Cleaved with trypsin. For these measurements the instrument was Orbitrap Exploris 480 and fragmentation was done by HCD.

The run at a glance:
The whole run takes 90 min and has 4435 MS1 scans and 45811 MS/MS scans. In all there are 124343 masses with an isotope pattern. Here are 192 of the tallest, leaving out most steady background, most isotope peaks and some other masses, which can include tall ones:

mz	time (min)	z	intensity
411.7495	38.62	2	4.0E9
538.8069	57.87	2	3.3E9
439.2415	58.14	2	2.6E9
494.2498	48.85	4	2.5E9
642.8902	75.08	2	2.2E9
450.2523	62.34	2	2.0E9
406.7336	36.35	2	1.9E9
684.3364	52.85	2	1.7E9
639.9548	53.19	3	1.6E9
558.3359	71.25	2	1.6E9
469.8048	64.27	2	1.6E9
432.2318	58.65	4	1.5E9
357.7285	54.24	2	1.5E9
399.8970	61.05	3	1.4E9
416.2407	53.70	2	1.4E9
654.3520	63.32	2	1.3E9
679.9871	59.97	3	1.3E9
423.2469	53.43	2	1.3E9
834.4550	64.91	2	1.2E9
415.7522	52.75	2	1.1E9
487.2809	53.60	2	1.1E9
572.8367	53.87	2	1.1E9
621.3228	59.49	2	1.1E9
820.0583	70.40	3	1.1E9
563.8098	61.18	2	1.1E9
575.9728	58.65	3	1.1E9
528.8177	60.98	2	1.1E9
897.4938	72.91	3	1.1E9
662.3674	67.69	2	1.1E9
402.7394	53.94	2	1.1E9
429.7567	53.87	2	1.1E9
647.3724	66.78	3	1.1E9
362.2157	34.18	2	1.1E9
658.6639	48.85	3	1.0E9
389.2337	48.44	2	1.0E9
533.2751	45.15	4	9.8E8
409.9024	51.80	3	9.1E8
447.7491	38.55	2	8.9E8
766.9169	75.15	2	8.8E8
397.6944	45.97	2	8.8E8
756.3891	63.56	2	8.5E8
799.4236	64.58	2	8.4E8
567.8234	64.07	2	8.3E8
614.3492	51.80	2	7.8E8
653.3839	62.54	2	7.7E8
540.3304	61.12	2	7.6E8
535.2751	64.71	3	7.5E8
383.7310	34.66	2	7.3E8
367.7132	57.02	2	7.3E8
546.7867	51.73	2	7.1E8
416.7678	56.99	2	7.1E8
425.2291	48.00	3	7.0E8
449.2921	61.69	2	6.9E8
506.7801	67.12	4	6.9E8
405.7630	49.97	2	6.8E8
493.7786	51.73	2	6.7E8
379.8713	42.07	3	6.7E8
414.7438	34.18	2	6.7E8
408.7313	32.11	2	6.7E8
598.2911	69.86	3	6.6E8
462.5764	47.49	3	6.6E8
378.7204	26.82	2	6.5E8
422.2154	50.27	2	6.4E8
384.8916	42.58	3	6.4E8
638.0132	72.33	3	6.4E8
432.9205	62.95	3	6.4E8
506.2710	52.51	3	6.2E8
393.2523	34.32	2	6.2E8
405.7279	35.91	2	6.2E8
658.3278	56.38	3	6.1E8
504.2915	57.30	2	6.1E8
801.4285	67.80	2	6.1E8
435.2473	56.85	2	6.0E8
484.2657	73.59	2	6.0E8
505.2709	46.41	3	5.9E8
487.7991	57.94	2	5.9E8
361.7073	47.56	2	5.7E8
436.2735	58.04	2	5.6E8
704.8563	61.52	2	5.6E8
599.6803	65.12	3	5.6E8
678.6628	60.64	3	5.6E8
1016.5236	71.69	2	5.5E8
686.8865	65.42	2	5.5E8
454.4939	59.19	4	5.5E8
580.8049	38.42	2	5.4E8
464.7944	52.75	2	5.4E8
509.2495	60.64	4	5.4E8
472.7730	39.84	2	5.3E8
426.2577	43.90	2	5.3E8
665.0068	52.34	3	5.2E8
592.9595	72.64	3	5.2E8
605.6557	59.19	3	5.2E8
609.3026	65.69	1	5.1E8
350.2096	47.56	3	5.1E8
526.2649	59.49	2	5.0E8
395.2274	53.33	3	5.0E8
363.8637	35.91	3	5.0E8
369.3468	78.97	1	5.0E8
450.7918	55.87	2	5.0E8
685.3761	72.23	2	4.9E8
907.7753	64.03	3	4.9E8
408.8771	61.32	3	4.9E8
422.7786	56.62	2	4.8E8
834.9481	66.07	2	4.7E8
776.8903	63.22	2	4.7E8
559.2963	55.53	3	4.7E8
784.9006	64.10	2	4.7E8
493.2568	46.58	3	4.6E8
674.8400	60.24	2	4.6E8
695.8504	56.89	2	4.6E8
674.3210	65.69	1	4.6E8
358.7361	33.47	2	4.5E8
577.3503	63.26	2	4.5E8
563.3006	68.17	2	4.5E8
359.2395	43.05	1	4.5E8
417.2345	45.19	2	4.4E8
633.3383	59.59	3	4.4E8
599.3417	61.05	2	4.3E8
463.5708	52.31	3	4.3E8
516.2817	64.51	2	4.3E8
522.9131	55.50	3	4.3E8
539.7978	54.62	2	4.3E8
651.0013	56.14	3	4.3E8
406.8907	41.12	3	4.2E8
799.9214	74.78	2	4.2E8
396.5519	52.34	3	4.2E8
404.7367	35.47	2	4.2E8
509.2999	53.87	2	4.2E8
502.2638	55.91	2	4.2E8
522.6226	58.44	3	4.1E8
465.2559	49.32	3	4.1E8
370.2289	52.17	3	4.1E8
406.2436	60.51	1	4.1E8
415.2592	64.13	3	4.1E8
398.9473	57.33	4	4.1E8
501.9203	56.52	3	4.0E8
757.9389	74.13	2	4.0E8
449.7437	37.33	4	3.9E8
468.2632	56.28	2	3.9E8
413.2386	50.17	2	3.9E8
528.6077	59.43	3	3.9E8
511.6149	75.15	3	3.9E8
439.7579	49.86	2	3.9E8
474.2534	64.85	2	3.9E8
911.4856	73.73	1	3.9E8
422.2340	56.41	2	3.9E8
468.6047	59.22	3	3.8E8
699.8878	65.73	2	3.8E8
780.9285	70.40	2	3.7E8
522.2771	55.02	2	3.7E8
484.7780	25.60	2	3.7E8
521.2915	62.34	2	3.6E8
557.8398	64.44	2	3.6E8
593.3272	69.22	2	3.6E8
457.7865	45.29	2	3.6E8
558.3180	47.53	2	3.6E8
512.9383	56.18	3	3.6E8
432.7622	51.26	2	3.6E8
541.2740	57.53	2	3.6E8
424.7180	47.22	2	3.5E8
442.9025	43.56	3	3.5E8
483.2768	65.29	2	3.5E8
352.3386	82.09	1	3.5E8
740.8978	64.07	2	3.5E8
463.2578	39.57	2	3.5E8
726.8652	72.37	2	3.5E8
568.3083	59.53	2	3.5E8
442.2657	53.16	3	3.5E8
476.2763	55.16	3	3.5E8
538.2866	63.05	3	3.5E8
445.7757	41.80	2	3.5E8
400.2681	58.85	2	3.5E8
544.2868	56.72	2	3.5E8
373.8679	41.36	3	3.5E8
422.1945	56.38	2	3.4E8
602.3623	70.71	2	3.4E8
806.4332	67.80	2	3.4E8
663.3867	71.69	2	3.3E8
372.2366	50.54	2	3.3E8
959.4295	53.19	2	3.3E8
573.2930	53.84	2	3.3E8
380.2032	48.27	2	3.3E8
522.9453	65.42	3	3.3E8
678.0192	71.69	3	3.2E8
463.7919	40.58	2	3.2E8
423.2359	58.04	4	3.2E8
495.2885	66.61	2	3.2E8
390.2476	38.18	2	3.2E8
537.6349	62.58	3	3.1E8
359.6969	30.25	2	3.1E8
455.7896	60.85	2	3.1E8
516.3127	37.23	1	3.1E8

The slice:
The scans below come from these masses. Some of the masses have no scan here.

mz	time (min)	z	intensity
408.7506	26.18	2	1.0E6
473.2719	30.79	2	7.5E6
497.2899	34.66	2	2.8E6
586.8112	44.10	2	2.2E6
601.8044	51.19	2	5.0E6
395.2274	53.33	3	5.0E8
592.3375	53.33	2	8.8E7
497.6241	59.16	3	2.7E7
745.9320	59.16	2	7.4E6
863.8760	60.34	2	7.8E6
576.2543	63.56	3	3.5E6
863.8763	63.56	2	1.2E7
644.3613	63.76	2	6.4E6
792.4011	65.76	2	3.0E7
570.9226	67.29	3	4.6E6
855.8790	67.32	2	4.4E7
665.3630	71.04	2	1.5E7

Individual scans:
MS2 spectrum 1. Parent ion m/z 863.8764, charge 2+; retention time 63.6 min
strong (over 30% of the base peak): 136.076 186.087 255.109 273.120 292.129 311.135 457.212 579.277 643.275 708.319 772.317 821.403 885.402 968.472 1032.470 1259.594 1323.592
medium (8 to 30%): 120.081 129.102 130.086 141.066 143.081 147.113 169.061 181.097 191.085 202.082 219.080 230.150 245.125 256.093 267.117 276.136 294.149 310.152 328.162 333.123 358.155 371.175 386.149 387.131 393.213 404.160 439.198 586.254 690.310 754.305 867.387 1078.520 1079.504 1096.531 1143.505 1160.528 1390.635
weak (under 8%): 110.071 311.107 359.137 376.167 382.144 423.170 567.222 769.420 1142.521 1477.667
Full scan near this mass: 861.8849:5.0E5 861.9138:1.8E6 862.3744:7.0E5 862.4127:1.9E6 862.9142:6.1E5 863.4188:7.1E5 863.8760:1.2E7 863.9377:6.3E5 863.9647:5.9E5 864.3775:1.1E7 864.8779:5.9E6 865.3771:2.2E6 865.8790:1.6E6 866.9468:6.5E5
Assignments:
imm. F: 120.081
y1-H2O: 129.102
y1-NH3: 130.086
imm. Y: 136.076
y1: 147.113
b2-NH3: 169.061
b2: 186.087
internal SM-CO: 191.085
internal NS: 202.082
internal SM: 219.080
y2-CH4SO: 230.150
a3: 245.125
b3-H2O: 255.109
b3-NH3: 256.093
b3: 273.120
y2-H2O: 276.136
internal YQ: 292.129
y2: 294.149
internal YM(ox): 311.107
internal NSM: 333.123
a4: 376.167
internal SMY: 382.144
b4-H2O: 386.149
b4-NH3: 387.131
y3-CH4SO: 393.213
b4: 404.160
internal MYQ: 423.170
y3-H2O: 439.198
y3: 457.212
b5: 567.222
y5-CH4SO: 579.277
y4: 586.254
y5: 643.275
y6-CH4SO: 708.319
y6-H2O: 754.305
y6: 772.317
y7-CH4SO: 821.403
y7-H2O: 867.387
y7: 885.402
y8-CH4SO: 968.472
y8: 1032.470
y9-CH4SO: 1096.531
y9-H2O: 1142.521
y9-NH3: 1143.505
y9: 1160.528
y10-CH4SO: 1259.594
y10: 1323.592
y11-CH4SO: 1390.635
y12-CH4SO: 1477.667
Potential peptides:
* ANSMYQFLEGEYM(ox)K: 0.99

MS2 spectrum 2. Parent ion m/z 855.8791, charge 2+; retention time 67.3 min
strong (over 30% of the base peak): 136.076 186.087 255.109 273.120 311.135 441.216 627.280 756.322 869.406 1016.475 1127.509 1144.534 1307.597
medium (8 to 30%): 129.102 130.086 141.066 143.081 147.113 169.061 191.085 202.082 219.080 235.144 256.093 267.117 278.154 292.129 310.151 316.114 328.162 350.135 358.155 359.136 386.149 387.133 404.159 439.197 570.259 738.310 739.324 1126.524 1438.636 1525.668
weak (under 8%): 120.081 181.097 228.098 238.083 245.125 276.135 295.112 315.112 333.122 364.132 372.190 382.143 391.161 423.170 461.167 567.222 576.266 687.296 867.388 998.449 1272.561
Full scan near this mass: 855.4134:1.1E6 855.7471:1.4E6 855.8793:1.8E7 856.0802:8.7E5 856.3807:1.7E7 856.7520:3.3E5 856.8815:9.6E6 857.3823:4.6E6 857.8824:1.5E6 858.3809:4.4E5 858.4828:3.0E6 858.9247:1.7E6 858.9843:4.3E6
Relative to scan 1, the neutral mass is about 15.99 Da lighter. Recurring here: scan 1's b2, b3, b4, b5 and y1. Moved by the same mass: that scan's y2 to 278.154, y3 to 441.216, y4 to 570.259, y5 to 627.280, y6 to 756.322.
Assignments:
imm. F: 120.081
y1-H2O: 129.102
y1-NH3: 130.086
imm. Y: 136.076
y1: 147.113
b2-NH3: 169.061
b2: 186.087
internal SM-CO: 191.085
internal NS: 202.082
internal SM: 219.080
a3: 245.125
b3-H2O: 255.109
b3-NH3: 256.093
internal MY-CO: 267.117
b3: 273.120
internal QF: 276.135
y2: 278.154
internal YQ: 292.129
internal MY: 295.112
internal NSM-H2O: 315.112
internal EGE: 316.114
internal NSM: 333.122
internal GEY: 350.135
internal SMY-H2O: 364.132
internal SMY: 382.143
b4-H2O: 386.149
b4-NH3: 387.133
b4: 404.159
internal MYQ: 423.170
internal YQF: 439.197
y3: 441.216
b5: 567.222
y4: 570.259
y5: 627.280
y6-H2O: 738.310
y6: 756.322
y7: 869.406
y8: 1016.475
y9-H2O: 1126.524
y9-NH3: 1127.509
y9: 1144.534
y10: 1307.597
y11: 1438.636
y12: 1525.668
Potential peptides:
* ANSMYQFLEGEYMK: 0.99

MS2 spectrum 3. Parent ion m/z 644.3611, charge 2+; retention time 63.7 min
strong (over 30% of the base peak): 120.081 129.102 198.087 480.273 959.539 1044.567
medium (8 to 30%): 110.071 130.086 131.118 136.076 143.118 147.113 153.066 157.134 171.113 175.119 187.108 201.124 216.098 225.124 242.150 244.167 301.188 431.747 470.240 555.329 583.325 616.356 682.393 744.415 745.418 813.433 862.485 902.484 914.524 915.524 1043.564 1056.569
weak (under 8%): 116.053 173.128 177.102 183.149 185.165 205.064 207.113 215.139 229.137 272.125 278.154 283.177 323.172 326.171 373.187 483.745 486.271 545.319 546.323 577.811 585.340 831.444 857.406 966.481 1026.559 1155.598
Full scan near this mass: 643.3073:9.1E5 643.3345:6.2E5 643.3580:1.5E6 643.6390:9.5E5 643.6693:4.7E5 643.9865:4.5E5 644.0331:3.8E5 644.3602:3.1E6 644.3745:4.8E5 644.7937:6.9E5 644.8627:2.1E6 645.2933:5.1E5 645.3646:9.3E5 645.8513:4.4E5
Assignments:
imm. F: 120.081
y1-H2O: 129.102
y1-NH3: 130.086
y1: 147.113
b3-H2O: 198.087
b3: 216.098
y2: 278.154
internal PPQ: 323.172
internal PQF: 373.187
y7²⁺: 431.747
internal PPQF: 470.240
y8²⁺: 480.273
internal PQFI: 486.271
internal PPQFI: 583.325
internal PQFIV: 585.340
internal PPQFIV: 682.393
y7: 862.485
y8: 959.539
Potential peptides:
* GSAIPPQFIVMK: 0.90

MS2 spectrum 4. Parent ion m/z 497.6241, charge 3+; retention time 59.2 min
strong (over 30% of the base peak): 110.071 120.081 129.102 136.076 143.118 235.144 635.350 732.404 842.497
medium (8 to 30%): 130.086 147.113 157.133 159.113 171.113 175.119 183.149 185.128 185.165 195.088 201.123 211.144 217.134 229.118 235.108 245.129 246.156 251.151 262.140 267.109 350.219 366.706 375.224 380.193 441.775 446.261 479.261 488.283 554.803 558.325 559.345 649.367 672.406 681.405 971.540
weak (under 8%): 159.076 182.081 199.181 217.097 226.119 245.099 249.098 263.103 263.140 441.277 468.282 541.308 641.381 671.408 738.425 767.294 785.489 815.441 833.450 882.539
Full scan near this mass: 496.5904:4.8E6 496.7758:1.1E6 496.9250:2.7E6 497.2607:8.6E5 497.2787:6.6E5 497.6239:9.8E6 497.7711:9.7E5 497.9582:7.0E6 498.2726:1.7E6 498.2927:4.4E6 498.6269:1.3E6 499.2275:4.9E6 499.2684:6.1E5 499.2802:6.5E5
Assignments:
imm. H: 110.071
y1-H2O: 129.102
y1-NH3: 130.086
a2: 143.118
y1: 147.113
b2: 171.113
y2: 262.140
internal VLH: 350.219
y3: 375.224
internal LHE: 380.193
y4: 446.261
internal PSVLA: 468.282
internal VLHE: 479.261
y10²⁺: 554.803
y5: 559.345
y6-NH3: 641.381
b6: 649.367
b8-H2O: 815.441
b8: 833.450
y8: 842.497
y9: 971.540
Potential peptides:
* GIVLHEPSVLAIDK: 0.99

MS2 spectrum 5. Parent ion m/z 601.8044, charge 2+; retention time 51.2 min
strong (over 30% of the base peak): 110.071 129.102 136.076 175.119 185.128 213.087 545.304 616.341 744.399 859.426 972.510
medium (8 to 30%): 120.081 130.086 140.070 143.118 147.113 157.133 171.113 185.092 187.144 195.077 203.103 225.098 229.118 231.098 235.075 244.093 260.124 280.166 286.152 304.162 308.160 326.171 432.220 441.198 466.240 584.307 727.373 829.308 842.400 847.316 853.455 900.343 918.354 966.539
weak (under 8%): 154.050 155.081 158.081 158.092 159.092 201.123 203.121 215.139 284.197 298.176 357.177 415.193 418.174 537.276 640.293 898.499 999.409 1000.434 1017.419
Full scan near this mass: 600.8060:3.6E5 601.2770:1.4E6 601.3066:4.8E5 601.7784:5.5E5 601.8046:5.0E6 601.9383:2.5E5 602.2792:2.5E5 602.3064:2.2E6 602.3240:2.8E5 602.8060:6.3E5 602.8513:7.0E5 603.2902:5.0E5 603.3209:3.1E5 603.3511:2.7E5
Assignments:
internal AL-CO: 157.133
y1-NH3: 158.092
y1: 175.119
internal AL: 185.128
internal TI-CO: 187.144
internal ID-CO: 201.123
a2: 203.103
b2-H2O: 213.087
internal TI: 215.139
internal ID: 229.118
b2: 231.098
internal DQ: 244.093
y2-H2O: 286.152
y2: 304.162
b3-H2O: 326.171
internal IDQ: 357.177
y3-NH3: 415.193
y3: 432.220
b4-H2O: 441.198
y4: 545.304
y5: 616.341
b6-H2O: 640.293
y6-NH3: 727.373
y6: 744.399
y7-NH3: 842.400
y7: 859.426
y8: 972.510
Potential peptides:
* ETIDQALQER: 0.99

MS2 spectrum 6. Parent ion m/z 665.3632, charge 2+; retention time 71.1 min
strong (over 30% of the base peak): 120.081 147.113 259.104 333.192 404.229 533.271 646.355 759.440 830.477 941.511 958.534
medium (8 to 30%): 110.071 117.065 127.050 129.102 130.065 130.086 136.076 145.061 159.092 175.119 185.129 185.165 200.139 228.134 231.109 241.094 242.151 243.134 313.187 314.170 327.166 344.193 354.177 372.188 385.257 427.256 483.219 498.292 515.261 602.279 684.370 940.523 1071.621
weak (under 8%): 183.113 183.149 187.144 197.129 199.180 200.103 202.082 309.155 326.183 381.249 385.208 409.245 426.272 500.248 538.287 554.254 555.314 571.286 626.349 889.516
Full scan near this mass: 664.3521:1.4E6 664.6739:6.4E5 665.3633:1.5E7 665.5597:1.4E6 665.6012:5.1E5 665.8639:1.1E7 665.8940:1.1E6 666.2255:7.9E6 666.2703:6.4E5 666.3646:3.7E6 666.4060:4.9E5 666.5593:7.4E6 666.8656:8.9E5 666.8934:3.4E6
Assignments:
a2: 117.065
b2-H2O: 127.050
y1-H2O: 129.102
y1-NH3: 130.086
b2: 145.061
y1: 147.113
imm. W: 159.092
internal AL: 185.129
internal QA: 200.103
internal NL-CO: 200.139
internal SN: 202.082
internal NL: 228.134
a3: 231.109
b3-H2O: 241.094
internal LQ: 242.151
internal IE: 243.134
b3: 259.104
internal LQA: 313.187
internal IEA: 314.170
y2: 333.192
a4: 344.193
b4-H2O: 354.177
b4: 372.188
y3: 404.229
internal LQAL: 426.272
internal ALIE: 427.256
b5-NH3: 483.219
b5: 500.248
y4-H2O: 515.261
y4: 533.271
b6-NH3: 554.254
b6: 571.286
y5: 646.355
b7: 684.370
y6: 759.440
y7: 830.477
y8-H2O: 940.523
y8-NH3: 941.511
y8: 958.534
y9: 1071.621
Potential peptides:
* GSNLQALIEAWK: 0.99

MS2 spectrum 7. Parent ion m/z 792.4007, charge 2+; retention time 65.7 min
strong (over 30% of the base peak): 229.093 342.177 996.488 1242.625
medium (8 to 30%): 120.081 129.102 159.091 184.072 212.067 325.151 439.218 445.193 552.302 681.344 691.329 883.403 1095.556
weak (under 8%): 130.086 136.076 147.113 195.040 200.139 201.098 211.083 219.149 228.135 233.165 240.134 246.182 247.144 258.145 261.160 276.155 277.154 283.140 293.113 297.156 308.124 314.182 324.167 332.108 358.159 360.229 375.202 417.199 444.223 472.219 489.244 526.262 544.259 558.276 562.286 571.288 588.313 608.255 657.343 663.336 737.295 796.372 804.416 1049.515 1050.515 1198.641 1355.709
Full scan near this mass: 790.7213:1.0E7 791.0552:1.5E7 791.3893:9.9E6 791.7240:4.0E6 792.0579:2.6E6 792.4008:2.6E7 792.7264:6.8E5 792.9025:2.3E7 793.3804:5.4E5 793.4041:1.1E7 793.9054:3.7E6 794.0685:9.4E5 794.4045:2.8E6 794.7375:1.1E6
Assignments:
imm. F: 120.081
y1-H2O: 129.102
y1-NH3: 130.086
imm. Y: 136.076
y1: 147.113
internal NI-CO: 200.139
a2: 201.098
b2-H2O: 211.083
b2-NH3: 212.067
internal FV-CO: 219.149
internal NI: 228.135
b2: 229.093
internal IF-CO: 233.165
internal FV: 247.144
y2-H2O: 258.145
internal IF: 261.160
y2: 276.155
internal IY: 277.154
internal YE: 293.113
a3: 314.182
b3-H2O: 324.167
b3-NH3: 325.151
internal SDE: 332.108
b3: 342.177
internal DEI: 358.159
internal IFV: 360.229
internal NIF: 375.202
y3: 439.218
internal ISDE: 445.193
b4-NH3: 472.219
b4: 489.244
y4: 552.302
b5-NH3: 571.288
b5: 588.313
y5-H2O: 663.336
y5: 681.344
y6: 796.372
y7: 883.403
y8: 996.488
y9: 1095.556
y10: 1242.625
y11: 1355.709
Potential peptides:
* NNIFVISDEIYEK: 0.99

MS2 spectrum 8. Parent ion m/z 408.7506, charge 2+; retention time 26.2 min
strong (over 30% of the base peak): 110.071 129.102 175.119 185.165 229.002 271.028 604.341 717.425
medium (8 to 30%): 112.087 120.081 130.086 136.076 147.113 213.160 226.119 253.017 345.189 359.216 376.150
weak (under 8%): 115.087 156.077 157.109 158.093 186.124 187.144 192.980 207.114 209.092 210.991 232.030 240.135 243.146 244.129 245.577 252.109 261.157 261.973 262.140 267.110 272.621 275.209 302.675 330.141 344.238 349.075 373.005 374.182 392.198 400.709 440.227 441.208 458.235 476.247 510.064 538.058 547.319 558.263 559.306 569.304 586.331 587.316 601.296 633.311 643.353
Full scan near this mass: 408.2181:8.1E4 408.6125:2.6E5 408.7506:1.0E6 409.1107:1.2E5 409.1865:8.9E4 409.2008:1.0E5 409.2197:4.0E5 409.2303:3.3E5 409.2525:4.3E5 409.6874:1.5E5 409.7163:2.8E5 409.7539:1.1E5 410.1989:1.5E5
Assignments:
y1-H2O: 129.102
y1-NH3: 130.086
y1: 147.113
a2: 185.165
b2: 213.160
y2: 275.209
y6²⁺: 302.675
internal GGTN: 330.141
y7²⁺: 359.216
y5: 547.319
y6-H2O: 586.331
y6-NH3: 587.316
y6: 604.341
y7: 717.425
Potential peptides:
* VLGGTNKK: 0.98

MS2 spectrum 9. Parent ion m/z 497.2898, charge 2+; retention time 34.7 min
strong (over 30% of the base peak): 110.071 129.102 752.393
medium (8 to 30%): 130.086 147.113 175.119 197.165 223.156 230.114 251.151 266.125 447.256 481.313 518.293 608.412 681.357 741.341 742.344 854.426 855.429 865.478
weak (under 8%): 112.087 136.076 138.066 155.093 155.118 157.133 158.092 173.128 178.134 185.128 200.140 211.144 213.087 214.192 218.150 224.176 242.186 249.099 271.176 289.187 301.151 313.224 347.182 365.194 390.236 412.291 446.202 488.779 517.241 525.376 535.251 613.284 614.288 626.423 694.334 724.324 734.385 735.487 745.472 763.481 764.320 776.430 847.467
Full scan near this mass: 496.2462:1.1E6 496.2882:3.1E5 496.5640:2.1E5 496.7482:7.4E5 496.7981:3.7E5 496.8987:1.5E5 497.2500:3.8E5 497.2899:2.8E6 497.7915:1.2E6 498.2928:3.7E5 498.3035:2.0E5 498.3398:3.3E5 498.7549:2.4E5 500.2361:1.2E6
Assignments:
y1-H2O: 129.102
y1-NH3: 130.086
imm. Y: 136.076
y1: 147.113
y2-H2O: 200.140
a2: 214.192
y2: 218.150
b2-H2O: 224.176
internal AGT: 230.114
b2: 242.186
y3-H2O: 271.176
y3: 289.187
internal AGTA: 301.151
b3: 313.224
y4: 390.236
y5: 447.256
precursor-NH3²⁺: 488.779
y6: 518.293
y7: 681.357
y8-H2O: 734.385
y8: 752.393
b8: 776.430
b9: 847.467
y9: 865.478
Potential peptides:
* KLAYAGTAAK: 0.99

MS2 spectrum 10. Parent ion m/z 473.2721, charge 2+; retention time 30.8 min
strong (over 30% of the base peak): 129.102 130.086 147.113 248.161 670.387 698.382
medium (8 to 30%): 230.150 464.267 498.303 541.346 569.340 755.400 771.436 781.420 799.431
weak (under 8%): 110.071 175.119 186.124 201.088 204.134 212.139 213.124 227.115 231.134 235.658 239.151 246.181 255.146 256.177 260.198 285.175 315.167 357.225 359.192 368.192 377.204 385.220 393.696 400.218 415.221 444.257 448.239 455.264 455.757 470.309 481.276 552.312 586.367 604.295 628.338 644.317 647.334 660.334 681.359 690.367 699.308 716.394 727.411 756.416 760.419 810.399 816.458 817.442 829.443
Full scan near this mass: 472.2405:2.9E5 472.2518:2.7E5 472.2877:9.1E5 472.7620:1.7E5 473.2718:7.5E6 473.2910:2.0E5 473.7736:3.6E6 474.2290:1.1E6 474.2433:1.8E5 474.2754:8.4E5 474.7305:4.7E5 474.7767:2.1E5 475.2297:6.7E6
Assignments:
y1-H2O: 129.102
y1-NH3: 130.086
y1: 147.113
internal AE: 201.088
y2-H2O: 230.150
y2-NH3: 231.134
b2-NH3: 239.151
y2: 248.161
b2: 256.177
b5²⁺: 285.175
a3: 357.225
y3-H2O: 359.192
b3-NH3: 368.192
y3: 377.204
b3: 385.220
b7²⁺: 400.218
y7-NH3²⁺: 415.221
y4: 448.239
precursor-H2O²⁺: 464.267
a4: 470.309
b4-NH3: 481.276
b4: 498.303
a5: 541.346
b5-NH3: 552.312
b5: 569.340
a6: 670.387
b6-NH3: 681.359
y6: 690.367
b6: 698.382
a7: 771.436
b7-H2O: 781.420
b7: 799.431
y7-NH3: 829.443
Potential peptides:
* VREIAETK: 0.99

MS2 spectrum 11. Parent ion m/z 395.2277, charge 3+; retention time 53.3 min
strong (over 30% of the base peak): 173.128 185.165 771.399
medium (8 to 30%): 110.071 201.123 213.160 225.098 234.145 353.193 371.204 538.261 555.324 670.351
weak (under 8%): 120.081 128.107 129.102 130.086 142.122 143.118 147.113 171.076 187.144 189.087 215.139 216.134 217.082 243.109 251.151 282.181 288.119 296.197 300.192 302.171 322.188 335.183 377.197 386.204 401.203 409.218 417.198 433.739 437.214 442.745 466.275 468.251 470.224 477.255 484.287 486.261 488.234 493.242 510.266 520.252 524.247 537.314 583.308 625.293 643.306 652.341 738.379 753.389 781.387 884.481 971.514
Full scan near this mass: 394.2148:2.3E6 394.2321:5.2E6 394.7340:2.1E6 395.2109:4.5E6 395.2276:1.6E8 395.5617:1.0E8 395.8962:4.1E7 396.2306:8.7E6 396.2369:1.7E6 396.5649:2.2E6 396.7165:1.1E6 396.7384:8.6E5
Assignments:
imm. H: 110.071
y1-H2O: 129.102
y1-NH3: 130.086
y1: 147.113
internal IS-CO: 173.128
a2: 185.165
internal LT-CO: 187.144
internal TD-CO: 189.087
internal IS: 201.123
b2: 213.160
internal LT: 215.139
y2-H2O: 216.134
internal TD: 217.082
internal HS: 225.098
y2: 234.145
internal IH: 251.151
b3-H2O: 282.181
internal TDA: 288.119
b3: 300.192
internal SLT: 302.171
internal AIH: 322.188
y3-H2O: 353.193
y3: 371.204
y7-H2O²⁺: 377.197
y7²⁺: 386.204
internal LTDA: 401.203
internal AIHS: 409.218
internal SLTD: 417.198
y8-H2O²⁺: 433.739
internal DAIH: 437.214
y8²⁺: 442.745
y4-H2O: 466.275
y9-H2O²⁺: 477.255
y4: 484.287
y9²⁺: 486.261
y5-H2O: 537.314
y5: 555.324
y6-H2O: 652.341
y6: 670.351
y7-H2O: 753.389
y7: 771.399
y8: 884.481
y9: 971.514
Potential peptides:
* VISLTDAIHSK: 0.99

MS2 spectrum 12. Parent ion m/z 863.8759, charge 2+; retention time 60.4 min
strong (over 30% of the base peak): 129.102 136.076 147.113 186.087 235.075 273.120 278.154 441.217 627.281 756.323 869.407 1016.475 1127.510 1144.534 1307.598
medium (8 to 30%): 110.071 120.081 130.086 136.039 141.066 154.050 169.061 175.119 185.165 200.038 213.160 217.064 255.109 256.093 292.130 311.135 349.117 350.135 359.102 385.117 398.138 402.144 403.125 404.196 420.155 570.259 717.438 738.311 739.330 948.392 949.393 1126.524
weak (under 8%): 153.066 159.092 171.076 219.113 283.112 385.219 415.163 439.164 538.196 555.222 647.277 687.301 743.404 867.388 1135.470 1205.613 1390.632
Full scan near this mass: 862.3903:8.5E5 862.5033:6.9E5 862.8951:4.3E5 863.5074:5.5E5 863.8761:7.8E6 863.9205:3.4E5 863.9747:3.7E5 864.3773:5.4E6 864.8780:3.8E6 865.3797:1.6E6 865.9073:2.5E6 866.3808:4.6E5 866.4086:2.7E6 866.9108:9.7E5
Same precursor as scan 1, but 3 min earlier. A modification may sit on another residue here, which would move the fragments between the two sites. Recurring here: scan 1's b2, b3 and y1.
Assignments:
imm. F: 120.081
y1-H2O: 129.102
y1-NH3: 130.086
imm. Y: 136.076
y1: 147.113
b2-NH3: 169.061
b2: 186.087
internal SM(ox)-H2O: 217.064
internal SM(ox): 235.075
b3-H2O: 255.109
b3-NH3: 256.093
b3: 273.120
y2: 278.154
internal YQ: 292.130
internal NSM(ox): 349.117
internal GEY: 350.135
internal SM(ox)Y: 398.138
b4-H2O: 402.144
b4-NH3: 403.125
b4: 420.155
internal M(ox)YQ: 439.164
y3: 441.217
y4: 570.259
y5: 627.281
b6-CH4SO: 647.277
y6-H2O: 738.311
y6: 756.323
y7: 869.407
y8: 1016.475
y9-H2O: 1126.524
y9-NH3: 1127.510
y9: 1144.534
y10: 1307.598
y11-CH4SO: 1390.632
Potential peptides:
* ANSM(ox)YQFLEGEYMK: 0.99

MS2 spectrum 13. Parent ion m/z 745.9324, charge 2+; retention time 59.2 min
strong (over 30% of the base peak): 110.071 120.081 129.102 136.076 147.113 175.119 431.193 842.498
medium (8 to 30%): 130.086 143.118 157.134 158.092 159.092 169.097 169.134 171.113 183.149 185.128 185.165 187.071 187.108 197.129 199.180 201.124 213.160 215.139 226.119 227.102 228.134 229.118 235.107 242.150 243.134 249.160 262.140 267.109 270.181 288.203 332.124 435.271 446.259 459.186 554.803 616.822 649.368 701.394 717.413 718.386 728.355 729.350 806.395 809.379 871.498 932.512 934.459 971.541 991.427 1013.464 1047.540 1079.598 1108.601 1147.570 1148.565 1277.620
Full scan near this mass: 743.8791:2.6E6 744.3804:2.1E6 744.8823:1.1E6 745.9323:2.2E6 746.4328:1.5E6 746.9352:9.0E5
The same neutral mass as scan 4, in a different charge state and at about the same time. Recurring here: scan 4's b2, b6, y1, y2, y4, y8, y9 and y10²⁺.
Assignments:
imm. H: 110.071
y1-H2O: 129.102
y1-NH3: 130.086
a2: 143.118
y1: 147.113
b2: 171.113
y2: 262.140
b3: 270.181
y4: 446.259
y10²⁺: 554.803
b6: 649.368
y8: 842.498
b9: 932.512
y9: 971.541
y10: 1108.601
Potential peptides:
* GIVLHEPSVLAIDK: 0.99

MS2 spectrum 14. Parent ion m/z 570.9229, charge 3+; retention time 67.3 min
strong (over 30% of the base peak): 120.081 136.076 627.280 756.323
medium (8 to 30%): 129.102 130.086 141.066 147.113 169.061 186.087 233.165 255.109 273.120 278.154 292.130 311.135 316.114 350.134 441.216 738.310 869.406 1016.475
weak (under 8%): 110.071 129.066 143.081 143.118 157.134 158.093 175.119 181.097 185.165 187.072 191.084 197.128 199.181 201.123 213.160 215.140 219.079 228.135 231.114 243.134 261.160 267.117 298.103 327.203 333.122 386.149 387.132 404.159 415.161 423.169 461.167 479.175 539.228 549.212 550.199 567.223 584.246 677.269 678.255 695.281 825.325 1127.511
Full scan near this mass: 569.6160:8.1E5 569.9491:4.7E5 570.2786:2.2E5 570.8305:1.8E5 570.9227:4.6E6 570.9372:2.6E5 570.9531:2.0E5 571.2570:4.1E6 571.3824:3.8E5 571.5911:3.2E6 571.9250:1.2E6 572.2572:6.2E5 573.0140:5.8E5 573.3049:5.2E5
Same neutral mass as scan 2, at another charge and at about the same time. Shared peaks include that scan's b5, y1, y2, y3, y5, y6, y7 and y8.
Assignments:
imm. F: 120.081
y1-H2O: 129.102
y1-NH3: 130.086
imm. Y: 136.076
y1: 147.113
a2: 158.093
b2-NH3: 169.061
b2: 186.087
internal EG: 187.072
internal SM-CO: 191.084
internal LE-CO: 215.140
internal SM: 219.079
internal FL-CO: 233.165
internal LE: 243.134
b3-H2O: 255.109
internal FL: 261.160
b3: 273.120
y2: 278.154
internal YQ: 292.130
internal EGE-H2O: 298.103
internal EGE: 316.114
internal NSM: 333.122
internal GEY: 350.134
b4-H2O: 386.149
b4-NH3: 387.132
b4: 404.159
internal MYQ: 423.169
y3: 441.216
internal EGEY: 479.175
a5: 539.228
b5-H2O: 549.212
b5-NH3: 550.199
b5: 567.223
y5: 627.280
b6-H2O: 677.269
b6-NH3: 678.255
b6: 695.281
y6-H2O: 738.310
y6: 756.323
b7-NH3: 825.325
y7: 869.406
y8: 1016.475
y9-NH3: 1127.511
Potential peptides:
* ANSMYQFLEGEYMK: 0.99

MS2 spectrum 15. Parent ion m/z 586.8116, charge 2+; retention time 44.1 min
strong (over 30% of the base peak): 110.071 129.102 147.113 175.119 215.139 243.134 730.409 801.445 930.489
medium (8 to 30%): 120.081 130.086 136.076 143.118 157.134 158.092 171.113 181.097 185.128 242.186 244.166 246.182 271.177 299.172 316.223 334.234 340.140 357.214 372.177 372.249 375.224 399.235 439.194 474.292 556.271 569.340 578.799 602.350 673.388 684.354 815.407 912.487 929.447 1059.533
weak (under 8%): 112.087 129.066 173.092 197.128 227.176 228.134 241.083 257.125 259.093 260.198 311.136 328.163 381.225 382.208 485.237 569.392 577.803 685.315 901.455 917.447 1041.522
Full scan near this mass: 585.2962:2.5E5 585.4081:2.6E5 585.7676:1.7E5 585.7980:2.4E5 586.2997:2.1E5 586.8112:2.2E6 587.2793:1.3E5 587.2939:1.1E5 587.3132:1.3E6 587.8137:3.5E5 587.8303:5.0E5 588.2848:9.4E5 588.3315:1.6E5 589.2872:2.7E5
Assignments:
internal AG: 129.066
y1-H2O: 129.102
y1-NH3: 130.086
y1: 147.113
a2: 215.139
internal QV: 228.134
internal EE-H2O: 241.083
b2: 243.134
y2: 246.182
internal GAQ: 257.125
internal EE: 259.093
internal AQV: 299.172
internal AGAQ: 328.163
y3-H2O: 357.214
b3: 372.177
y3: 375.224
y4: 474.292
precursor-H2O²⁺: 577.803
y5: 602.350
y6: 673.388
y7: 730.409
y8: 801.445
y9-H2O: 912.487
y9: 930.489
y10-H2O: 1041.522
y10: 1059.533
Potential peptides:
* LEEAGAQVEVK: 0.99

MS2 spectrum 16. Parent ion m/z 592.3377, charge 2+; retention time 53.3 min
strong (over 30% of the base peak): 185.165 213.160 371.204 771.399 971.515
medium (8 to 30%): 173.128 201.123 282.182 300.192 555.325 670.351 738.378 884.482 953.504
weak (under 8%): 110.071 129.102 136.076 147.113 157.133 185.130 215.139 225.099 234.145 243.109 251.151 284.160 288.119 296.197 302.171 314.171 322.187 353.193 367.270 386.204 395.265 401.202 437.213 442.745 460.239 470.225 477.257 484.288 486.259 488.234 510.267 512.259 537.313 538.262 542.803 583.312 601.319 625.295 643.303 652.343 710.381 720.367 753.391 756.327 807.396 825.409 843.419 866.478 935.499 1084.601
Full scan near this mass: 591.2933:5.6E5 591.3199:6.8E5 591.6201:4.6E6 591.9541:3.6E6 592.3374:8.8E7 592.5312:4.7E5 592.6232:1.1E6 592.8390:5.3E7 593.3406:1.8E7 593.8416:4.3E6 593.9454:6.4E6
The same neutral mass as scan 11, in a different charge state and at about the same time. The peaks in common include that scan's y5, y6, y7, y7²⁺, y8, y8²⁺, y9 and y9²⁺.
Assignments:
imm. H: 110.071
y1-H2O: 129.102
y1: 147.113
internal AI-CO: 157.133
internal IS-CO: 173.128
internal AI: 185.130
a2: 185.165
internal IS: 201.123
b2: 213.160
internal LT: 215.139
internal HS: 225.099
y2: 234.145
internal IH: 251.151
b3-H2O: 282.182
internal SLT-H2O: 284.160
internal TDA: 288.119
b3: 300.192
internal SLT: 302.171
internal AIH: 322.187
y3-H2O: 353.193
y3: 371.204
y7²⁺: 386.204
b4-H2O: 395.265
internal LTDA: 401.202
internal DAIH: 437.213
y8²⁺: 442.745
y9-H2O²⁺: 477.257
y4: 484.288
y9²⁺: 486.259
y5-H2O: 537.313
y10²⁺: 542.803
y5: 555.325
y6-H2O: 652.343
y6: 670.351
y7-H2O: 753.391
y7: 771.399
y8-H2O: 866.478
y8: 884.482
y9-H2O: 953.504
y9: 971.515
y10: 1084.601
Potential peptides:
* VISLTDAIHSK: 0.99

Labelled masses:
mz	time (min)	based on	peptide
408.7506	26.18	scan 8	VLGGTNKK
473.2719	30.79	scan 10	VREIAETK
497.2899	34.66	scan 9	KLAYAGTAAK
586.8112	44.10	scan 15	LEEAGAQVEVK
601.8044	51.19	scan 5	ETIDQALQER
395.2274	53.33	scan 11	VISLTDAIHSK
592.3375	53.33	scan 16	VISLTDAIHSK
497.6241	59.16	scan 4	GIVLHEPSVLAIDK
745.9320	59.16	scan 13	GIVLHEPSVLAIDK
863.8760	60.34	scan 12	ANSM(ox)YQFLEGEYMK
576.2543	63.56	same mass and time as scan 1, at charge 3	ANSMYQFLEGEYM(ox)K
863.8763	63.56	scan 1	ANSMYQFLEGEYM(ox)K
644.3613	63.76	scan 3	GSAIPPQFIVMK
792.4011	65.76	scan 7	NNIFVISDEIYEK
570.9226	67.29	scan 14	ANSMYQFLEGEYMK
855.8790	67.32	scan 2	ANSMYQFLEGEYMK
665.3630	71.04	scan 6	GSNLQALIEAWK